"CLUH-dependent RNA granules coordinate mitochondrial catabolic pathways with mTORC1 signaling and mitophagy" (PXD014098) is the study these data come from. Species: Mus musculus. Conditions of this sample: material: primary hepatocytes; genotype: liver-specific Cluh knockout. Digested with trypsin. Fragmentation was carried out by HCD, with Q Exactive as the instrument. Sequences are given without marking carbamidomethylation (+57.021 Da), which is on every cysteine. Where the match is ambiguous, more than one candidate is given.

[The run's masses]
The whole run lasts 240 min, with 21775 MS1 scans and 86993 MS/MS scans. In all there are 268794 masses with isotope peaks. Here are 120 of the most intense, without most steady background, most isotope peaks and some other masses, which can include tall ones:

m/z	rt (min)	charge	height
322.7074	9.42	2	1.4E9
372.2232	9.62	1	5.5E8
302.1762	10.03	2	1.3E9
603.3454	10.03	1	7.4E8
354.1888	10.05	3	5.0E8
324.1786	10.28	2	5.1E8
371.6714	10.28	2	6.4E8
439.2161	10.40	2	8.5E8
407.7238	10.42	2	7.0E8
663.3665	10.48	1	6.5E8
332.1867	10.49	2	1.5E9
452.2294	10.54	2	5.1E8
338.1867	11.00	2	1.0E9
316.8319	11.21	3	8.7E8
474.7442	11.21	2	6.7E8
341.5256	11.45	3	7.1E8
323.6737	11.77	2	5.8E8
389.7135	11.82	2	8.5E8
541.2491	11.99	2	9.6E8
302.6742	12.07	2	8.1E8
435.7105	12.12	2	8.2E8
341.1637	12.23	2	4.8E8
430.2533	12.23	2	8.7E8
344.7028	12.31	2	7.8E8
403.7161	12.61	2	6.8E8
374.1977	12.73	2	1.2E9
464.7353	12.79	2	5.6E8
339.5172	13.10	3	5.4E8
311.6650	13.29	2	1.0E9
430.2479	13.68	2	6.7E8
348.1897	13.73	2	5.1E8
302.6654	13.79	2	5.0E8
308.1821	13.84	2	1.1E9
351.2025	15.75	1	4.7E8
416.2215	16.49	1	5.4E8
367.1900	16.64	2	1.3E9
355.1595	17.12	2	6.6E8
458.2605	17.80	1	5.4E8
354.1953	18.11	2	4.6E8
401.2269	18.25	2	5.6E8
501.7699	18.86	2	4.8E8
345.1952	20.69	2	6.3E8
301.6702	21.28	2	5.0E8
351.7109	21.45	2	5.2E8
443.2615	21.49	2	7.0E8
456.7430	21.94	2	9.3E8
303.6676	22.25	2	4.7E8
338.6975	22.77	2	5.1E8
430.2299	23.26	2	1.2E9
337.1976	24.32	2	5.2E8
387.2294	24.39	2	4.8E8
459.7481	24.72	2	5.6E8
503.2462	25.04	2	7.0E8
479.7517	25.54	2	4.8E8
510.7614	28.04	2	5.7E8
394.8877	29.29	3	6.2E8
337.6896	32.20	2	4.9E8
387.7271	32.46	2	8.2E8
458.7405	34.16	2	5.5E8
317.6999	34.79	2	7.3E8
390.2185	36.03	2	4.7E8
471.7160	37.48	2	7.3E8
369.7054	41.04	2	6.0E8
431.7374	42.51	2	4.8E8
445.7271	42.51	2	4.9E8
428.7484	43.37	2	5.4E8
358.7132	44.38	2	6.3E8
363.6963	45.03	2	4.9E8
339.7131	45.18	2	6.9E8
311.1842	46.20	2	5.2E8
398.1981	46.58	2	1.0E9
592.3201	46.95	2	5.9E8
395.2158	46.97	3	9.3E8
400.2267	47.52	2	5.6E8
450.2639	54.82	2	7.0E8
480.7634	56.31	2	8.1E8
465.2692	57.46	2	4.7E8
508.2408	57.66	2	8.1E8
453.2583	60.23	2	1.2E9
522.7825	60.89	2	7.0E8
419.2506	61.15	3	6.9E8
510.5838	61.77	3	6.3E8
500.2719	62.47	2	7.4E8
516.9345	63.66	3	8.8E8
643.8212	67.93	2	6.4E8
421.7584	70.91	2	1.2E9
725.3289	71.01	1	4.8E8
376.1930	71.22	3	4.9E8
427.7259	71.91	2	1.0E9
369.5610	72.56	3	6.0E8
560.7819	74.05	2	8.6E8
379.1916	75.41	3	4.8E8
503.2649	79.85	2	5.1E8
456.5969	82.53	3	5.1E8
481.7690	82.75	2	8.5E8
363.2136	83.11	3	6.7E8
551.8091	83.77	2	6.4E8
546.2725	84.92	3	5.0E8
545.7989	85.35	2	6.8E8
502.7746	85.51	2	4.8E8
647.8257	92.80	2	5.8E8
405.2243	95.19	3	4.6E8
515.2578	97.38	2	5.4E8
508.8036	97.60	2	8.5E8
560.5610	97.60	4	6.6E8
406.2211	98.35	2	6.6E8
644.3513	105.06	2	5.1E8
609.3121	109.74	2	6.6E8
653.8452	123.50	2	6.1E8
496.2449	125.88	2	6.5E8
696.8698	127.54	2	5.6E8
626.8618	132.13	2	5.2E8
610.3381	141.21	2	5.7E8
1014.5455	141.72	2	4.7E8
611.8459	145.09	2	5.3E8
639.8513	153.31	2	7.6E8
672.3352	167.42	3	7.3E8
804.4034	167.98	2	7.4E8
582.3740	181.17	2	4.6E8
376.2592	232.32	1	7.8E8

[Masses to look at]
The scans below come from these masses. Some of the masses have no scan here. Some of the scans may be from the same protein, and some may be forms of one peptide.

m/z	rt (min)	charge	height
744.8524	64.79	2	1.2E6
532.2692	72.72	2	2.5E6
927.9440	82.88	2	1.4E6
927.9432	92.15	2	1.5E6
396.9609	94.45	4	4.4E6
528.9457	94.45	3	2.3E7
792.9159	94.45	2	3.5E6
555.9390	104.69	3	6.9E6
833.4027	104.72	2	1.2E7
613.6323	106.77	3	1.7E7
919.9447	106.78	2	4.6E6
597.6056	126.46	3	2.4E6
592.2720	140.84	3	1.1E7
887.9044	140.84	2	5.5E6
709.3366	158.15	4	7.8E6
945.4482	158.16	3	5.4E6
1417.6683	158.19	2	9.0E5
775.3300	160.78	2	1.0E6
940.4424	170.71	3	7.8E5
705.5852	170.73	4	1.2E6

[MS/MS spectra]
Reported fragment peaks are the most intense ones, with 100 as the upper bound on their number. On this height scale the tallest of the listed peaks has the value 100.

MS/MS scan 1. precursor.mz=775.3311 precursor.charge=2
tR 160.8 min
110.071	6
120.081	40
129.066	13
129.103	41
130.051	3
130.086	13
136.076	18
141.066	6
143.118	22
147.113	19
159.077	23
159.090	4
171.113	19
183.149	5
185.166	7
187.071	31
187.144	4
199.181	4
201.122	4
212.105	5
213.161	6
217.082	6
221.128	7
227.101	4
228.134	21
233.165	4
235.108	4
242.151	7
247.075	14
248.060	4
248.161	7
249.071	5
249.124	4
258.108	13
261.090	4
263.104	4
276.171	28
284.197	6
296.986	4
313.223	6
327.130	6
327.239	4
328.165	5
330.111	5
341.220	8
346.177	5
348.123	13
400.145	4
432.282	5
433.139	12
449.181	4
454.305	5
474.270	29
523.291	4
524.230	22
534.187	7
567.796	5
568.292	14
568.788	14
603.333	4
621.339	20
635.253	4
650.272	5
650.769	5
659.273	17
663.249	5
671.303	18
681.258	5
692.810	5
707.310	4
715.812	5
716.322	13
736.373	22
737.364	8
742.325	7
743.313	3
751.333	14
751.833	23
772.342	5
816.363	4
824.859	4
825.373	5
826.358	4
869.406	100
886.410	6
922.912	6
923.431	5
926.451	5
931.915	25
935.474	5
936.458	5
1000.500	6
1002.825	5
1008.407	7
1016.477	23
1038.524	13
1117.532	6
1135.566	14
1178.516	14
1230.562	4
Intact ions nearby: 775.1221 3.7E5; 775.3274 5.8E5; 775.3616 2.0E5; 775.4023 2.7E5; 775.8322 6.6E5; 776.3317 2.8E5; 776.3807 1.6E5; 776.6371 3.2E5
Best match: GEMDTFPTFKFDD (prob. 0.99)
Identified fragments: 249.071 y2 | 524.230 y4 | 671.303 y5 | 772.342 y6 | 869.406 y7 | 1016.477 y8 | 1117.532 y9 | 187.071 b2 | 433.139 b4 | 534.187 b5 | 681.258 b6 | 663.249 b6-H2O | 1008.407 b9-H2O | 159.077 a2 | 328.165 int TFP-H2O | 330.111 int MDT-H2O | 346.177 int TFP | 348.123 int MDT | 474.270 int PTFK | 621.339 int PTFKF | 120.081 immonium F

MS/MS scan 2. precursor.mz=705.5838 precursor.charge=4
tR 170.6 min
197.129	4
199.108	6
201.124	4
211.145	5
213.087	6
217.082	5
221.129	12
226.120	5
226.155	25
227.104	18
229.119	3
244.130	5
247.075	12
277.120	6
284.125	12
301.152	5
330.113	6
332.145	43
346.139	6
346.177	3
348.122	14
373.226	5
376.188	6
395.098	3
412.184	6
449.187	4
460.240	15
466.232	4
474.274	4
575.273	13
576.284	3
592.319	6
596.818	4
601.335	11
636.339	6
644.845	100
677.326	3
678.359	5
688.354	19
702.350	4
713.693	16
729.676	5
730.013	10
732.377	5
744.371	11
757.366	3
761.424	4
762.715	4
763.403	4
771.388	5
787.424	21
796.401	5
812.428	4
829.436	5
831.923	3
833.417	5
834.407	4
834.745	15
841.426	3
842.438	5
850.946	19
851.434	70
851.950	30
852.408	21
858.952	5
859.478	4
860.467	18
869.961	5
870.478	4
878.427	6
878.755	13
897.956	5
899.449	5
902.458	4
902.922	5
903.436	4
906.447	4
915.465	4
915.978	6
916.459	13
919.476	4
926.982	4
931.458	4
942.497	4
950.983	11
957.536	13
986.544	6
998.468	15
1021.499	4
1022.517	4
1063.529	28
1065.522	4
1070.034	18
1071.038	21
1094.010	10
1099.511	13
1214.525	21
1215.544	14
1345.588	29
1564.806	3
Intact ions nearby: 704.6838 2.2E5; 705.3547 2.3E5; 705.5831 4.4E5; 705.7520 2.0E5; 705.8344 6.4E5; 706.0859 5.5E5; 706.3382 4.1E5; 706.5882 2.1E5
Best match: GEMDTFPTFKFDDPKFEVIDKPQ(deam)S (prob. 0.95)
Identified fragments: 332.145 y3 | 460.240 y4 | 575.273 y5 | 688.354 y6 | 787.424 y7 | 916.459 y8 | 1063.529 y9 | 644.845 y11 2+ | 702.350 y12 2+ | 833.417 y14 2+ | 1021.499 y17 2+ | 1070.034 y18 2+ | 713.693 y18 3+ | 762.715 y19 3+ | 796.401 y20 3+ | 834.745 y21 3+ | 878.427 y22 3+ | 217.082 y2-H2O | 899.449 y8-NH3 | 636.339 y11-NH3 2+ | 330.113 int MDT-H2O | 346.177 int TFP | 348.122 int MDT | 373.226 int PKF | 376.188 int FEV | 474.274 int PTFK | 601.335 int PKFEV | 878.755 y22 3+ 13C

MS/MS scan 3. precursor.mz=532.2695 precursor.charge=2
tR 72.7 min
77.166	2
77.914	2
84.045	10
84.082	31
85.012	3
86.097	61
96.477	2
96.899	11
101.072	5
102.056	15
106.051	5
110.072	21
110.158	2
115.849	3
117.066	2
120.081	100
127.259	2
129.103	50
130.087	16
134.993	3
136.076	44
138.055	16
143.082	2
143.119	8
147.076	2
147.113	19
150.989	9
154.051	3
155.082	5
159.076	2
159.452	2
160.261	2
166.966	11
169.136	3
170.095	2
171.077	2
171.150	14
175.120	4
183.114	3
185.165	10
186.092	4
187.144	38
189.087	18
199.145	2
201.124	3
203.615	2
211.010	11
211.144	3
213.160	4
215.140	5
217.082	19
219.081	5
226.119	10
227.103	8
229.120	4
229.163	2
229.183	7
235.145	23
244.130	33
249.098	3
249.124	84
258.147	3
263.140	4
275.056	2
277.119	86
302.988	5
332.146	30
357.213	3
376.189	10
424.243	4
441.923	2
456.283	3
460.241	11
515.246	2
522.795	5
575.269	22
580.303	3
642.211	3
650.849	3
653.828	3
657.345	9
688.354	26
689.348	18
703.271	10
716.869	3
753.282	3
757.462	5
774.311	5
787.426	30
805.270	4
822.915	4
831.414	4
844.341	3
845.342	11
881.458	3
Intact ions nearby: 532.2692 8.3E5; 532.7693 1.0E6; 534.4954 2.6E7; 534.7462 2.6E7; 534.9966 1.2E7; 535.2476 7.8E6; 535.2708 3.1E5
Relative to scan 2, the neutral mass is about 1755.78 Da lighter. Shared peaks include that scan's y3, y4, y5, y6 and y7.
Best match: FEVIDKPQ(deam)S (prob. 0.98)
Identified fragments: 106.051 y1 | 332.146 y3 | 460.241 y4 | 575.269 y5 | 688.354 y6 | 787.426 y7 | 277.119 b2 | 376.189 b3 | 217.082 y2-H2O | 249.124 a2 | 185.165 int VI-CO | 201.124 int EV-CO | 213.160 int VI | 227.103 int PQ(deam) | 229.120 int EV | 244.130 int DK | 357.213 int IDK | 456.283 int VIDK | 84.045 immonium E-H2O | 84.082 immonium K-NH3 | 86.097 immonium L/I | 102.056 immonium E | 120.081 immonium F

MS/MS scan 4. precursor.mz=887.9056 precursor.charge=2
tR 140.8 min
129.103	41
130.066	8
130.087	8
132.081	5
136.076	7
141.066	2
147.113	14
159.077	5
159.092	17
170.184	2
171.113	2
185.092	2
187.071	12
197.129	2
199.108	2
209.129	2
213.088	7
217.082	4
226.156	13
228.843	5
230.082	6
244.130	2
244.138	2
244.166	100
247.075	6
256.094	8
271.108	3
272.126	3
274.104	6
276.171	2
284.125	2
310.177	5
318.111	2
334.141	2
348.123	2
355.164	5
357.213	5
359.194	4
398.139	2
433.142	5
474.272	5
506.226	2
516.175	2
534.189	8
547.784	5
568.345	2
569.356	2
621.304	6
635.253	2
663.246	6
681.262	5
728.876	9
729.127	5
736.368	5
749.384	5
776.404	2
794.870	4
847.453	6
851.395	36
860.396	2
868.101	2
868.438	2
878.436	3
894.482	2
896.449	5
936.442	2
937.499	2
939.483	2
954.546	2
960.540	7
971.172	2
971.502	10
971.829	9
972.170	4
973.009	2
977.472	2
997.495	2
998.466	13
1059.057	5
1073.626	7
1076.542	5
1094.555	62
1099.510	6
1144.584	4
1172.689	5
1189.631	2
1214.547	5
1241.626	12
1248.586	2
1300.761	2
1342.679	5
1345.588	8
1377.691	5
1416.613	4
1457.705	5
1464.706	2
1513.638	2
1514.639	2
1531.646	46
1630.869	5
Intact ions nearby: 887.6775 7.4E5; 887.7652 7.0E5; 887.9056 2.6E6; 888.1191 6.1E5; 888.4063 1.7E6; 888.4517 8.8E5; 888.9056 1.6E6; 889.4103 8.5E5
Against scan 1, this peptide measures about 225.15 Da heavier. The peaks in common include that scan's b2, b4, b5 and b6. Shifted by that mass: scan 1's y4 to 749.384 (y6 here), y5 to 896.449 (y7 here), y6 to 997.495 (y8 here), y7 to 1094.555 (y9 here), y8 to 1241.626 (y10 here).
Best match: GEMDTFPTFKFDDPK (prob. 0.99)
Identified fragments: 147.113 y1 | 244.166 y2 | 359.194 y3 | 749.384 y6 | 896.449 y7 | 997.495 y8 | 1094.555 y9 | 547.784 y9 2+ | 1241.626 y10 | 621.304 y10 2+ | 1342.679 y11 | 1457.705 y12 | 794.870 y13 2+ | 187.071 b2 | 318.111 b3 | 433.142 b4 | 534.189 b5 | 681.262 b6 | 1416.613 b12 | 1531.646 b13 | 129.103 y1-H2O | 130.087 y1-NH3 | 226.156 y2-H2O | 878.436 y7-H2O | 1076.542 y9-H2O | 516.175 b5-H2O | 663.246 b6-H2O | 1513.638 b13-H2O | 1514.639 b13-NH3 | 159.077 a2 | 171.113 int PT-CO | 185.092 int DP-CO | 199.108 int PT | 213.088 int DP | 217.082 int DT | 247.075 int MD | 276.171 int FK | 348.123 int MDT | 474.272 int PTFK | 506.226 int KFDD | 736.368 int PTFKFD

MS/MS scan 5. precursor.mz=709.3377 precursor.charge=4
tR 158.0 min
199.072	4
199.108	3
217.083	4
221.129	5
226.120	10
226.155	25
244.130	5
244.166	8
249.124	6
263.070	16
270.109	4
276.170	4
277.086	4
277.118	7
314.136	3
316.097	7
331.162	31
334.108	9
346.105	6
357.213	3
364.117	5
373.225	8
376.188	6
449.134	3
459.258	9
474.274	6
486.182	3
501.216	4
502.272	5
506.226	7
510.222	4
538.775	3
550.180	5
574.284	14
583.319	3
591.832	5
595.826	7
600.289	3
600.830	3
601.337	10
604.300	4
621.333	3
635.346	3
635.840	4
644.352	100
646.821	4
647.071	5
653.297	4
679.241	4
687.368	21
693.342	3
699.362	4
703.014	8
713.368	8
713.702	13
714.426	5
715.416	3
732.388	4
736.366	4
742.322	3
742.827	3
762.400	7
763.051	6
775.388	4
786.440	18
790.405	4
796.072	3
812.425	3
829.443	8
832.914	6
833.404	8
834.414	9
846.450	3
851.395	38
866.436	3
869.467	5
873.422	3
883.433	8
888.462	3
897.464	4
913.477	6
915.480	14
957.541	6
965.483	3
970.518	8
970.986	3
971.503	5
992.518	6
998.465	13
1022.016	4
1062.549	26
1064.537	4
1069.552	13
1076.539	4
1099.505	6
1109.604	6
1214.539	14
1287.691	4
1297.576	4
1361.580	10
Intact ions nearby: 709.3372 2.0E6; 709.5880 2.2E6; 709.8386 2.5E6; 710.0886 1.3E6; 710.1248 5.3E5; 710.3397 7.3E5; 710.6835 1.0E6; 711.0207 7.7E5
Best match: GEM(ox)DTFPTFKFDDPKFEVIDKPQS (prob. 0.99)
Identified fragments: 331.162 y3 | 459.258 y4 | 574.284 y5 | 687.368 y6 | 786.440 y7 | 915.480 y8 | 1062.549 y9 | 595.826 y10 2+ | 1287.691 y11 | 644.352 y11 2+ | 832.914 y14 2+ | 1069.552 y18 2+ | 713.368 y18 3+ | 796.072 y20 3+ | 834.414 y21 3+ | 883.433 y22 3+ | 334.108 b3 | 449.134 b4 | 550.180 b5 | 217.083 y2-NH3 | 314.136 y3-NH3 | 221.129 y4-H2O 2+ | 897.464 y8-H2O | 635.346 y11-H2O 2+ | 635.840 y11-NH3 2+ | 270.109 b3-CH4SO | 316.097 b3-H2O | 486.182 b5-CH4SO | 679.241 b6-H2O | 693.342 p-CH4SO 4+ | 199.108 int PT | 226.120 int PQ | 226.155 int PK | 244.130 int DK | 249.124 int TF | 263.070 int M(ox)D | 276.170 int FK | 277.086 int EM(ox) | 277.118 int FE | 346.105 int M(ox)DT-H2O | 357.213 int IDK | 364.117 int M(ox)DT | 373.225 int PKF | 376.188 int FEV | 474.274 int PTFK | 506.226 int KFDD | 601.337 int PKFEV | 736.366 int PTFKFD | 713.702 y18 3+ 13C
Another precursor seems to contribute: QQNVDRAVATLQGEGLSVTGIVCHVGK (4+, m/z 709.87): 600.289 y5 | 699.362 y6 | 869.467 y8 | 970.518 y9

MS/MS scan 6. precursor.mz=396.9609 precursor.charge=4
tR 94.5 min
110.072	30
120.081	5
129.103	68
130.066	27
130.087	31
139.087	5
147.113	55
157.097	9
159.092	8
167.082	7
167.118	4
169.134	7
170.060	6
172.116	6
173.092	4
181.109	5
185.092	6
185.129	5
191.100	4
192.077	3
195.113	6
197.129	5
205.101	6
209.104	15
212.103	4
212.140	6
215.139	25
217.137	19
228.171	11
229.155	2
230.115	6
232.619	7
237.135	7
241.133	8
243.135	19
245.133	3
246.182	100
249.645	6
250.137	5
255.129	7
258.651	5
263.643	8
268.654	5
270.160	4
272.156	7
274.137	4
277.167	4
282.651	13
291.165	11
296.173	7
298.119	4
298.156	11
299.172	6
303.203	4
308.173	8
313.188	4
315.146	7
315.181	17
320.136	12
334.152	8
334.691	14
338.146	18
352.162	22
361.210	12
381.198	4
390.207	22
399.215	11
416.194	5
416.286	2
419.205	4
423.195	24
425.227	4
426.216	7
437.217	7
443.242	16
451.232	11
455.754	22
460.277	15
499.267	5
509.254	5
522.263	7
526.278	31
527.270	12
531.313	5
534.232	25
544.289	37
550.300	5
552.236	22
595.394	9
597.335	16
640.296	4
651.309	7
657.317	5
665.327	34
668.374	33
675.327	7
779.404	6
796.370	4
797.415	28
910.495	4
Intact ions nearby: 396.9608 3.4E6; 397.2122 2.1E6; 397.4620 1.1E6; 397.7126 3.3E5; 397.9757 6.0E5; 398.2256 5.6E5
Best match: KWQTMIEAHVDVK (prob. 0.99)
Identified fragments: 147.113 y1 | 246.182 y2 | 361.210 y3 | 181.109 y3 2+ | 460.277 y4 | 597.335 y5 | 299.172 y5 2+ | 668.374 y6 | 334.691 y6 2+ | 797.415 y7 | 399.215 y7 2+ | 910.495 y8 | 455.754 y8 2+ | 315.181 b2 | 443.242 b3 | 544.289 b4 | 675.327 b5 | 129.103 y1-H2O | 130.087 y1-NH3 | 228.171 y2-H2O | 229.155 y2-NH3 | 779.404 y7-H2O | 390.207 y7-H2O 2+ | 298.156 b2-NH3 | 425.227 b3-H2O | 426.216 b3-NH3 | 526.278 b4-H2O | 263.643 b4-H2O 2+ | 657.317 b5-H2O | 209.104 int AH | 212.103 int QT-H2O | 215.139 int IE-CO | 217.137 int MI-CO | 230.115 int QT | 237.135 int HV | 243.135 int IE | 245.133 int MI | 308.173 int AHV | 315.146 int WQ | 320.136 int EAH-H2O | 338.146 int EAH | 352.162 int HVD | 416.194 int WQT | 437.217 int EAHV | 451.232 int IEAH | 110.072 immonium H | 159.092 immonium W

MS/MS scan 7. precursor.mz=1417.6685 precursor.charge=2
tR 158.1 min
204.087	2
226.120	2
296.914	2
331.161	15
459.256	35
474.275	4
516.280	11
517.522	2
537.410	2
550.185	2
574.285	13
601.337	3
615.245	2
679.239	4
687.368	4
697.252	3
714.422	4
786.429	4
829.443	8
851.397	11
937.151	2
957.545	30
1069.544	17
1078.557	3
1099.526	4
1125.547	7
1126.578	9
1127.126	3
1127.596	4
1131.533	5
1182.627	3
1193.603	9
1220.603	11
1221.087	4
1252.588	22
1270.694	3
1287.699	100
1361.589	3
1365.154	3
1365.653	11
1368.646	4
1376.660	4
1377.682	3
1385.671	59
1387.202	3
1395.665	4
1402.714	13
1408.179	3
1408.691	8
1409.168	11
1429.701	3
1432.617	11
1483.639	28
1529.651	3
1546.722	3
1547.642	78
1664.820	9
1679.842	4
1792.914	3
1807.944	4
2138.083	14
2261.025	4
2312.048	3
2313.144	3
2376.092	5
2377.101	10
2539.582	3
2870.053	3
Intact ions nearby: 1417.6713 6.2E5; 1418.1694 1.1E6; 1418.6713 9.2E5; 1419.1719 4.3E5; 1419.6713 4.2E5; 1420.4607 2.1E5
Same neutral mass as scan 5, at another charge and at about the same time. Shared peaks include scan 5's b5, y3, y4, y5, y6, y7, y11 and y18 2+.
Best match: GEM(ox)DTFPTFKFDDPKFEVIDKPQS (prob. 0.99)
Identified fragments: 331.161 y3 | 459.256 y4 | 574.285 y5 | 687.368 y6 | 786.429 y7 | 1287.699 y11 | 1402.714 y12 | 1664.820 y14 | 1792.914 y15 | 2138.083 y18 | 1069.544 y18 2+ | 1193.603 y20 2+ | 550.185 b5 | 697.252 b6 | 1432.617 b12 | 1547.642 b13 | 2261.025 b19 | 2376.092 b20 | 1252.588 b21 2+ | 1365.154 b23 2+ | 679.239 b6-H2O | 1483.639 b13-CH4SO | 1385.671 p-CH4SO 2+ | 1409.168 p-NH3 2+ | 226.120 int PQ | 474.275 int PTFK | 601.337 int PKFEV | 714.422 int PKFEVI | 2377.101 b20 13C

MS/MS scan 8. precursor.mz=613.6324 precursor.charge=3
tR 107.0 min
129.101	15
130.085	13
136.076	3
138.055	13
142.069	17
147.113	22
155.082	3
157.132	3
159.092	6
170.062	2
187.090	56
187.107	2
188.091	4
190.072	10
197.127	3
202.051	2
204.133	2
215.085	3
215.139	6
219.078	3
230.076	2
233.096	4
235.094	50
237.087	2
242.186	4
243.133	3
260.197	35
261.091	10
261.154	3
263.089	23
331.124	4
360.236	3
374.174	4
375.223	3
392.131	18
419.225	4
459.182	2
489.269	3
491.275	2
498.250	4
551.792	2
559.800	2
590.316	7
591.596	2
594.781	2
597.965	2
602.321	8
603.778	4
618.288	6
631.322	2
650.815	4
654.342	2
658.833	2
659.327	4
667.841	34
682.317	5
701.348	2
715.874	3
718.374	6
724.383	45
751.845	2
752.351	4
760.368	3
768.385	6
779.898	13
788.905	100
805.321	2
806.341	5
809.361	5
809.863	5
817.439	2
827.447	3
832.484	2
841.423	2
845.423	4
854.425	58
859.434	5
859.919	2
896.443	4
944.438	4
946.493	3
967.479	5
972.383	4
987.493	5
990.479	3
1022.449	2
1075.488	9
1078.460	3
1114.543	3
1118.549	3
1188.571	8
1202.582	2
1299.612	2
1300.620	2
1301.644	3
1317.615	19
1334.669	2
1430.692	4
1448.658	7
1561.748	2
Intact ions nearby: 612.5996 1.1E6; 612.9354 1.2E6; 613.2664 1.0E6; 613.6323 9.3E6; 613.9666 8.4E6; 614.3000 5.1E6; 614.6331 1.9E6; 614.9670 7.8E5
Best match: MMEIMTREVQTNDLK (prob. 0.99)
Identified fragments: 147.113 y1 | 260.197 y2 | 375.223 y3 | 489.269 y4 | 590.316 y5 | 718.374 y6 | 817.439 y7 | 946.493 y8 | 551.792 y9 2+ | 602.321 y10 2+ | 1334.669 y11 | 667.841 y11 2+ | 724.383 y12 2+ | 788.905 y13 2+ | 854.425 y14 2+ | 263.089 b2 | 392.131 b3 | 1022.449 b8 | 129.101 y1-H2O | 130.085 y1-NH3 | 242.186 y2-H2O | 701.348 y6-NH3 | 658.833 y11-H2O 2+ | 659.327 y11-NH3 2+ | 715.874 y12-NH3 2+ | 779.898 y13-H2O 2+ | 845.423 y14-H2O 2+ | 235.094 a2 | 215.085 int MT-H2O | 215.139 int EI-CO | 230.076 int ND | 233.096 int MT | 243.133 int EI | 261.091 int ME | 331.124 int TND | 374.174 int MEI | 459.182 int QTND
Another precursor seems to contribute: AM(ox)DSDWFAQNYMGRK (3+, m/z 612.60): 219.078 b2 | 360.236 y3 | 491.275 y4 | 654.342 y5 | 768.385 y6 | 896.443 y7 | 967.479 y8 | 1114.543 y9 | 1300.620 y10

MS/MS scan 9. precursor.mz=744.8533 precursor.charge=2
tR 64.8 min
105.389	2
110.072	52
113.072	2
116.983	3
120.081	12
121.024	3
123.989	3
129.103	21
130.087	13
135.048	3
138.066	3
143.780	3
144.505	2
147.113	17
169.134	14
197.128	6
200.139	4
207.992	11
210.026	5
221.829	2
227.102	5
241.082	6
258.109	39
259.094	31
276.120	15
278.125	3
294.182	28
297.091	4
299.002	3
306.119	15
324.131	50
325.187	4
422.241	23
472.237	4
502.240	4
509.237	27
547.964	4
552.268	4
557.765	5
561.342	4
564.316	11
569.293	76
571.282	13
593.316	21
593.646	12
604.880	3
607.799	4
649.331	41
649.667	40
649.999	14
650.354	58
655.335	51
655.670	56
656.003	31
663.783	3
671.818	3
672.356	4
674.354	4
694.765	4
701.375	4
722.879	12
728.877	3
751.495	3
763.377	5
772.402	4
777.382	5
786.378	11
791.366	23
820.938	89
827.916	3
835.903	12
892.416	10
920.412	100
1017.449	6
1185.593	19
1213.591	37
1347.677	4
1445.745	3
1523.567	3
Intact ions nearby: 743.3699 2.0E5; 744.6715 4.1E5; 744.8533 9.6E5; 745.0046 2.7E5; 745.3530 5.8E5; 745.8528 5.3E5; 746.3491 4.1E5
Best match: VERADGYEPPVQE (prob. 0.99)
Identified fragments: 276.120 y2 | 472.237 y4 | 569.293 y5 | 571.282 b5 | 791.366 b7 | 920.412 b8 | 1017.449 b9 | 509.237 b9 2+ | 557.765 b10 2+ | 1213.591 b11 | 258.109 y2-H2O | 259.094 y2-NH3 | 552.268 y5-NH3 | 763.377 a7 | 892.416 a8 | 1185.593 a11 | 294.182 int PPV | 325.187 int PVQ | 422.241 int PPVQ

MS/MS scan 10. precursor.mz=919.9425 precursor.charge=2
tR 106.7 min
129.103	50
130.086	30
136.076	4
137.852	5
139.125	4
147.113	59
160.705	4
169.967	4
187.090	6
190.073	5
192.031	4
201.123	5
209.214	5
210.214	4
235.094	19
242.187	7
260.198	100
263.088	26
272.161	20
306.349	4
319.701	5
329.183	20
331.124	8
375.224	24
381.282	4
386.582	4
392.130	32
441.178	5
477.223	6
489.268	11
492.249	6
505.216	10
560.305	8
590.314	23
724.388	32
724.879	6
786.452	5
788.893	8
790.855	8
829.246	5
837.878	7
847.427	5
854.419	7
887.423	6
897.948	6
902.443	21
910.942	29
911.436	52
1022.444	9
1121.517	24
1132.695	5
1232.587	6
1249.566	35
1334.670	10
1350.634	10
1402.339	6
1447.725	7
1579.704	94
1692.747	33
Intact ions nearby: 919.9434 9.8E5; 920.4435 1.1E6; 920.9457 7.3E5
Same neutral mass as scan 8, at another charge and at about the same time. Shared peaks include that scan's y2, y3, y4, y5, y11, y12 2+, y13 2+ and y14 2+.
Best match: MMEIMTREVQTNDLK (prob. 0.99)
Identified fragments: 147.113 y1 | 260.198 y2 | 375.224 y3 | 489.268 y4 | 590.314 y5 | 1334.670 y11 | 724.388 y12 2+ | 788.893 y13 2+ | 854.419 y14 2+ | 263.088 b2 | 392.130 b3 | 505.216 b4 | 1022.444 b8 | 1121.517 b9 | 1249.566 b10 | 1350.634 b11 | 1579.704 b13 | 1692.747 b14 | 129.103 y1-H2O | 130.086 y1-NH3 | 242.187 y2-H2O | 837.878 b14-H2O 2+ | 235.094 a2 | 477.223 a4 | 910.942 p-H2O 2+ | 911.436 p-NH3 2+ | 329.183 int VQT | 331.124 int TND

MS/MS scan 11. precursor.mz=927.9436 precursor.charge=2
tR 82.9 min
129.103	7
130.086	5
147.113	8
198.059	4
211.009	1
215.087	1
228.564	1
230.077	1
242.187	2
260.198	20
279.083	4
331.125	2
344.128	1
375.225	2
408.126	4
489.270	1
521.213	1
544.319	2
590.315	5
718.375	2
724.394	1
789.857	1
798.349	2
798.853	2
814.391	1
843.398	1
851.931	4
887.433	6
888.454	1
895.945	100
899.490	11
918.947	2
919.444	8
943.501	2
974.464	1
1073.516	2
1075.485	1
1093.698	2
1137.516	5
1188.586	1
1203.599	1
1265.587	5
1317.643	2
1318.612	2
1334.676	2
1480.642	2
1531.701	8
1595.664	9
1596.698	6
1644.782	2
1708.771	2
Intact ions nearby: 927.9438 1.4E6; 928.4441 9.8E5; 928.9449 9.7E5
Compared with scan 8, this peptide measures about 16.00 Da heavier. The peaks in common include that scan's y1, y2, y3, y4, y5, y6 and y11. Shifted by that mass: that scan's b2 to 279.083, b3 to 408.126.
Best match: M(ox)MEIMTREVQTNDLK (prob. 0.55); or MM(ox)EIMTREVQTNDLK (prob. 0.45)
Identified fragments (best match): 147.113 y1 | 260.198 y2 | 375.225 y3 | 489.270 y4 | 590.315 y5 | 718.375 y6 | 1334.676 y11 | 279.083 b2 | 408.126 b3 | 521.213 b4 | 1137.516 b9 | 1265.587 b10 | 798.349 b13 2+ | 1708.771 b14 | 129.103 y1-H2O | 130.086 y1-NH3 | 242.187 y2-H2O | 1317.643 y11-NH3 | 215.087 b2-CH4SO | 344.128 b3-CH4SO | 1073.516 b9-CH4SO | 1531.701 b13-CH4SO | 1644.782 b14-CH4SO | 895.945 p-CH4SO 2+ | 918.947 p-H2O 2+ | 331.125 int TND | 798.853 b13 2+ 13C

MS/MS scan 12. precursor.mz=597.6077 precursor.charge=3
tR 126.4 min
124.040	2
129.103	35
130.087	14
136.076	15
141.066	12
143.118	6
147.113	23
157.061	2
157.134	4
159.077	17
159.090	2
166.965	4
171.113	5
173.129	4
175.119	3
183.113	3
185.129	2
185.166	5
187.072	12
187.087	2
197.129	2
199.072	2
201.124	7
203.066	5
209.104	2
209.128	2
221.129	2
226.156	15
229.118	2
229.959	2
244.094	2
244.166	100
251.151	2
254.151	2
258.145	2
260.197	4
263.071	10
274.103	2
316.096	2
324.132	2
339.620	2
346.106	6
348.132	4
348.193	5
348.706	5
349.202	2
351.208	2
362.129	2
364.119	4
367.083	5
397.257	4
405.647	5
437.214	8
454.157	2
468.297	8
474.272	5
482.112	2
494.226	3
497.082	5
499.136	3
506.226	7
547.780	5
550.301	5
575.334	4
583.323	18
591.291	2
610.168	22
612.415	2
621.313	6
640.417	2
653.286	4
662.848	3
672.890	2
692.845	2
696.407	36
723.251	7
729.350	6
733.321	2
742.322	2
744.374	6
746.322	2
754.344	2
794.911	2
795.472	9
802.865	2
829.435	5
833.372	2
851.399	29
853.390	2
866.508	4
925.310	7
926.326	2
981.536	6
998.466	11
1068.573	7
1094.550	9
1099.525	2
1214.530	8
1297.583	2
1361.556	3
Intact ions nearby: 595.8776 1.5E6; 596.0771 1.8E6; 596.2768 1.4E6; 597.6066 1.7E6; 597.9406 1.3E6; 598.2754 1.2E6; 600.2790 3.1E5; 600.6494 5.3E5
Against scan 4, the neutral mass is about 16.00 Da heavier. Shared peaks include that scan's b2, y1, y2, y9, y9 2+ and y10 2+. Shifted by that mass, divided by the ion's charge: scan 4's y13 2+ to 802.865.
Best match: GEM(ox)DTFPTFKFDDPK (prob. 0.90)
Identified fragments: 147.113 y1 | 244.166 y2 | 1094.550 y9 | 547.780 y9 2+ | 621.313 y10 2+ | 729.350 y12 2+ | 802.865 y13 2+ | 187.072 b2 | 129.103 y1-H2O | 130.087 y1-NH3 | 226.156 y2-H2O | 316.096 b3-H2O | 159.077 a2 | 346.106 int M(ox)DT-H2O | 364.119 int M(ox)DT | 474.272 int PTFK | 506.226 int KFDD

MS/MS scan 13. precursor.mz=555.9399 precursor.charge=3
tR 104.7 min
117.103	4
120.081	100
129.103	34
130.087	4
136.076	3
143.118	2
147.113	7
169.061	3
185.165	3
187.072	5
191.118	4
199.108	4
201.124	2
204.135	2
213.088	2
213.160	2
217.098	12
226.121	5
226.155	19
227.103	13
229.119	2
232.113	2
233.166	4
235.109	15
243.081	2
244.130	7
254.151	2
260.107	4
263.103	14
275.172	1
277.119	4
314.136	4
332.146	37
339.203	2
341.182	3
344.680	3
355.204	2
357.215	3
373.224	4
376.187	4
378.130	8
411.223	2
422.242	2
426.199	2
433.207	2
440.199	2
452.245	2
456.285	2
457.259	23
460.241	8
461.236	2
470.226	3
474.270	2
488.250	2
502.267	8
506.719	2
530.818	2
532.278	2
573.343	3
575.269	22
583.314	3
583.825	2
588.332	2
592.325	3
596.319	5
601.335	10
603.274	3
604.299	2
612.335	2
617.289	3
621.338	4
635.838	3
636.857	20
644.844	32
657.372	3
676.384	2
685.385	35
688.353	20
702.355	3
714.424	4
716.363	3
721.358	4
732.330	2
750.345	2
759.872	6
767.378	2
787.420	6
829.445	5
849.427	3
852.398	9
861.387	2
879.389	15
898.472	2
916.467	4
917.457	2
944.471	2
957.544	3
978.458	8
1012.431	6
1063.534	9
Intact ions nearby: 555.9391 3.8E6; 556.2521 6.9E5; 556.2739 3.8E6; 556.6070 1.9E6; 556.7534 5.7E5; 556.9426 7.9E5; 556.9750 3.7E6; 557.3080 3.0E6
Against scan 3, this peptide measures about 602.27 Da heavier. Recurring here: that scan's y3, y4, y5, y6 and y7. Moved by the same mass: scan 3's b2 to 879.389 (b7 here), b3 to 978.458 (b8 here).
Best match: FDDPKFEVIDKPQ(deam)S (prob. 0.95)
Identified fragments: 332.146 y3 | 460.241 y4 | 575.269 y5 | 688.353 y6 | 344.680 y6 2+ | 787.420 y7 | 916.467 y8 | 1063.534 y9 | 596.319 y10 2+ | 644.844 y11 2+ | 702.355 y12 2+ | 759.872 y13 2+ | 263.103 b2 | 378.130 b3 | 603.274 b5 | 750.345 b6 | 879.389 b7 | 440.199 b7 2+ | 978.458 b8 | 716.363 b12 2+ | 314.136 y3-H2O | 635.838 y11-H2O 2+ | 732.330 b6-H2O | 861.387 b7-H2O | 235.109 a2 | 185.165 int VI-CO | 199.108 int PQ(deam)-CO | 201.124 int EV-CO | 213.088 int DP | 213.160 int VI | 226.155 int PK | 227.103 int PQ(deam) | 229.119 int EV | 244.130 int DK | 277.119 int FE | 341.182 int DPK | 357.215 int IDK | 373.224 int PKF | 376.187 int FEV | 456.285 int VIDK | 470.226 int DKPQ(deam) | 488.250 int DPKF | 502.267 int PKFE | 601.335 int PKFEV | 714.424 int PKFEVI | 120.081 immonium F

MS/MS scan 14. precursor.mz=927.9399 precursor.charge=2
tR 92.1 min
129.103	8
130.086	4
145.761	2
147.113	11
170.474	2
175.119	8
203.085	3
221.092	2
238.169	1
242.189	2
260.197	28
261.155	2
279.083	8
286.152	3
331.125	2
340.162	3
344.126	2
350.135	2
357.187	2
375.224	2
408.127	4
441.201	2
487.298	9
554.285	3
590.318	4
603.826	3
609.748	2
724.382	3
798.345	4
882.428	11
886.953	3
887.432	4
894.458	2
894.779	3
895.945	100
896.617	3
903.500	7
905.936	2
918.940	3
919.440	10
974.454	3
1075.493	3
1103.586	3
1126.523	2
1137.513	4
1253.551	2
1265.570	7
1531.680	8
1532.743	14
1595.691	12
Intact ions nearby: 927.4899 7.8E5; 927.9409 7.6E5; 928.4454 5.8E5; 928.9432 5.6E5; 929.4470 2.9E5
Compared with scan 8, this peptide measures about 15.99 Da heavier. Recurring here: scan 8's y1, y2, y3, y5 and y12 2+. Moved by the same mass: that scan's b2 to 279.083, b3 to 408.127.
Best match: M(ox)MEIMTREVQTNDLK (prob. 0.50); or MM(ox)EIMTREVQTNDLK (prob. 0.45)
Identified fragments (best match): 147.113 y1 | 260.197 y2 | 375.224 y3 | 590.318 y5 | 724.382 y12 2+ | 279.083 b2 | 408.127 b3 | 1137.513 b9 | 1265.570 b10 | 1595.691 b13 | 798.345 b13 2+ | 129.103 y1-H2O | 130.086 y1-NH3 | 242.189 y2-H2O | 344.126 b3-CH4SO | 1531.680 b13-CH4SO | 895.945 p-CH4SO 2+ | 918.940 p-H2O 2+ | 331.125 int TND

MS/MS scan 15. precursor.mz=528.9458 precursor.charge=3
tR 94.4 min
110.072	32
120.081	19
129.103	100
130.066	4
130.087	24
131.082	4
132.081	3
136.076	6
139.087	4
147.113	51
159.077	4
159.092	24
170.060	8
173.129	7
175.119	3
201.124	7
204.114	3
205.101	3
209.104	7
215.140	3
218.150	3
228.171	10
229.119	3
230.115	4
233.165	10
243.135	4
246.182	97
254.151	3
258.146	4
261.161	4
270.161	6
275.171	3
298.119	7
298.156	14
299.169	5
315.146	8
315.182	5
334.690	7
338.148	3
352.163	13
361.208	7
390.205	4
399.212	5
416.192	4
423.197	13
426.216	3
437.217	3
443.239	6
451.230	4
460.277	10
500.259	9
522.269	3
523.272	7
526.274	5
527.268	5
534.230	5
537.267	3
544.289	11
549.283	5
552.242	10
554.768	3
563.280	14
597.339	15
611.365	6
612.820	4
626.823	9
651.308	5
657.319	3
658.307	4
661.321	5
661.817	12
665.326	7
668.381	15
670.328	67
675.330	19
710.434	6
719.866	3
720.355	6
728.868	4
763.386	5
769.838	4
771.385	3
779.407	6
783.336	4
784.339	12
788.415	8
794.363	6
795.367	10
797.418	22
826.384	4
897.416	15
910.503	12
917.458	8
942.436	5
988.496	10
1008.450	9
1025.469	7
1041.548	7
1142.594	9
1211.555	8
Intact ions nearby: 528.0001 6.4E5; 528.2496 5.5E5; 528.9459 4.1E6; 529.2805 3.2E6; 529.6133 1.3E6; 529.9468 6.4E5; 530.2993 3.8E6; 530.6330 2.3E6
The same neutral mass as scan 6, at another charge and at about the same time. The peaks in common include scan 6's y4, y5, y5 2+, y6, y6 2+, y7, y7 2+ and y8.
Best match: KWQTMIEAHVDVK (prob. 0.99)
Identified fragments: 147.113 y1 | 246.182 y2 | 361.208 y3 | 460.277 y4 | 597.339 y5 | 299.169 y5 2+ | 668.381 y6 | 334.690 y6 2+ | 797.418 y7 | 399.212 y7 2+ | 910.503 y8 | 1041.548 y9 | 1142.594 y10 | 728.868 y12 2+ | 315.182 b2 | 443.239 b3 | 544.289 b4 | 675.330 b5 | 788.415 b6 | 917.458 b7 | 988.496 b8 | 563.280 b9 2+ | 612.820 b10 2+ | 670.328 b11 2+ | 719.866 b12 2+ | 129.103 y1-H2O | 130.087 y1-NH3 | 228.171 y2-H2O | 779.407 y7-H2O | 390.205 y7-H2O 2+ | 626.823 y11-H2O 2+ | 720.355 y12-NH3 2+ | 298.156 b2-NH3 | 426.216 b3-NH3 | 526.274 b4-H2O | 527.268 b4-NH3 | 657.319 b5-H2O | 658.307 b5-NH3 | 771.385 b6-NH3 | 554.768 b9-NH3 2+ | 661.321 b11-H2O 2+ | 661.817 b11-NH3 2+ | 523.272 p-NH3 3+ | 209.104 int AH | 215.140 int IE-CO | 230.115 int QT | 243.135 int IE | 315.146 int WQ | 338.148 int EAH | 352.163 int HVD | 416.192 int WQT | 423.197 int AHVD | 437.217 int EAHV | 451.230 int IEAH | 110.072 immonium H | 159.092 immonium W

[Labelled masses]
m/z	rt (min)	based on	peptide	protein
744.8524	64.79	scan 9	VERADGYEPPVQE	Rps3a
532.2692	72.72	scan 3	FEVIDKPQ(deam)S	Atp5pf
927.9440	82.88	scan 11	M(ox)MEIMTREVQTNDLK (site uncertain)	Rps3a
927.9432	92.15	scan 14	M(ox)MEIMTREVQTNDLK (site uncertain)	Rps3a
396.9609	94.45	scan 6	KWQTMIEAHVDVK	Rps3a
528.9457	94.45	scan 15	KWQTMIEAHVDVK	Rps3a
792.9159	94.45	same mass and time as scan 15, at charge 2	KWQTMIEAHVDVK	Rps3a
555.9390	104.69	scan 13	FDDPKFEVIDKPQ(deam)S	Atp5pf
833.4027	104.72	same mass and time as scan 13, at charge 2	FDDPKFEVIDKPQ(deam)S	Atp5pf
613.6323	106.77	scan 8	MMEIMTREVQTNDLK	Rps3a
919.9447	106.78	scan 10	MMEIMTREVQTNDLK	Rps3a
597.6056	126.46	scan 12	GEM(ox)DTFPTFKFDDPK	Atp5pf
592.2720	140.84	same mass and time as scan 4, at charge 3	GEMDTFPTFKFDDPK	Atp5pf
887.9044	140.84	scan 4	GEMDTFPTFKFDDPK	Atp5pf
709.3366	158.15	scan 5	GEM(ox)DTFPTFKFDDPKFEVIDKPQS	Atp5pf
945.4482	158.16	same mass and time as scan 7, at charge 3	GEM(ox)DTFPTFKFDDPKFEVIDKPQS	Atp5pf
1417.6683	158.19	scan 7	GEM(ox)DTFPTFKFDDPKFEVIDKPQS	Atp5pf
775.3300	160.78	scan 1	GEMDTFPTFKFDD	Atp5pf
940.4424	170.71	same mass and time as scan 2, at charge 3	GEMDTFPTFKFDDPKFEVIDKPQ(deam)S	Atp5pf
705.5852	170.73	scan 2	GEMDTFPTFKFDDPKFEVIDKPQ(deam)S	Atp5pf

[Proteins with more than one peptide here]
- Scans 1, 2, 3, 4, 5, 7, 12 and 13: 5 peptides of ATP synthase peripheral stalk subunit F6, mitochondrial (Atp5pf, P97450). These scans cover residues 85-108 of its 108 residues.
- Scans 6, 8, 9, 10, 11, 14 and 15: 3 peptides of Small ribosomal subunit protein eS1 (Rps3a, P97351). These scans cover residues 116-128, 168-182 and 250-262 of its 264 residues.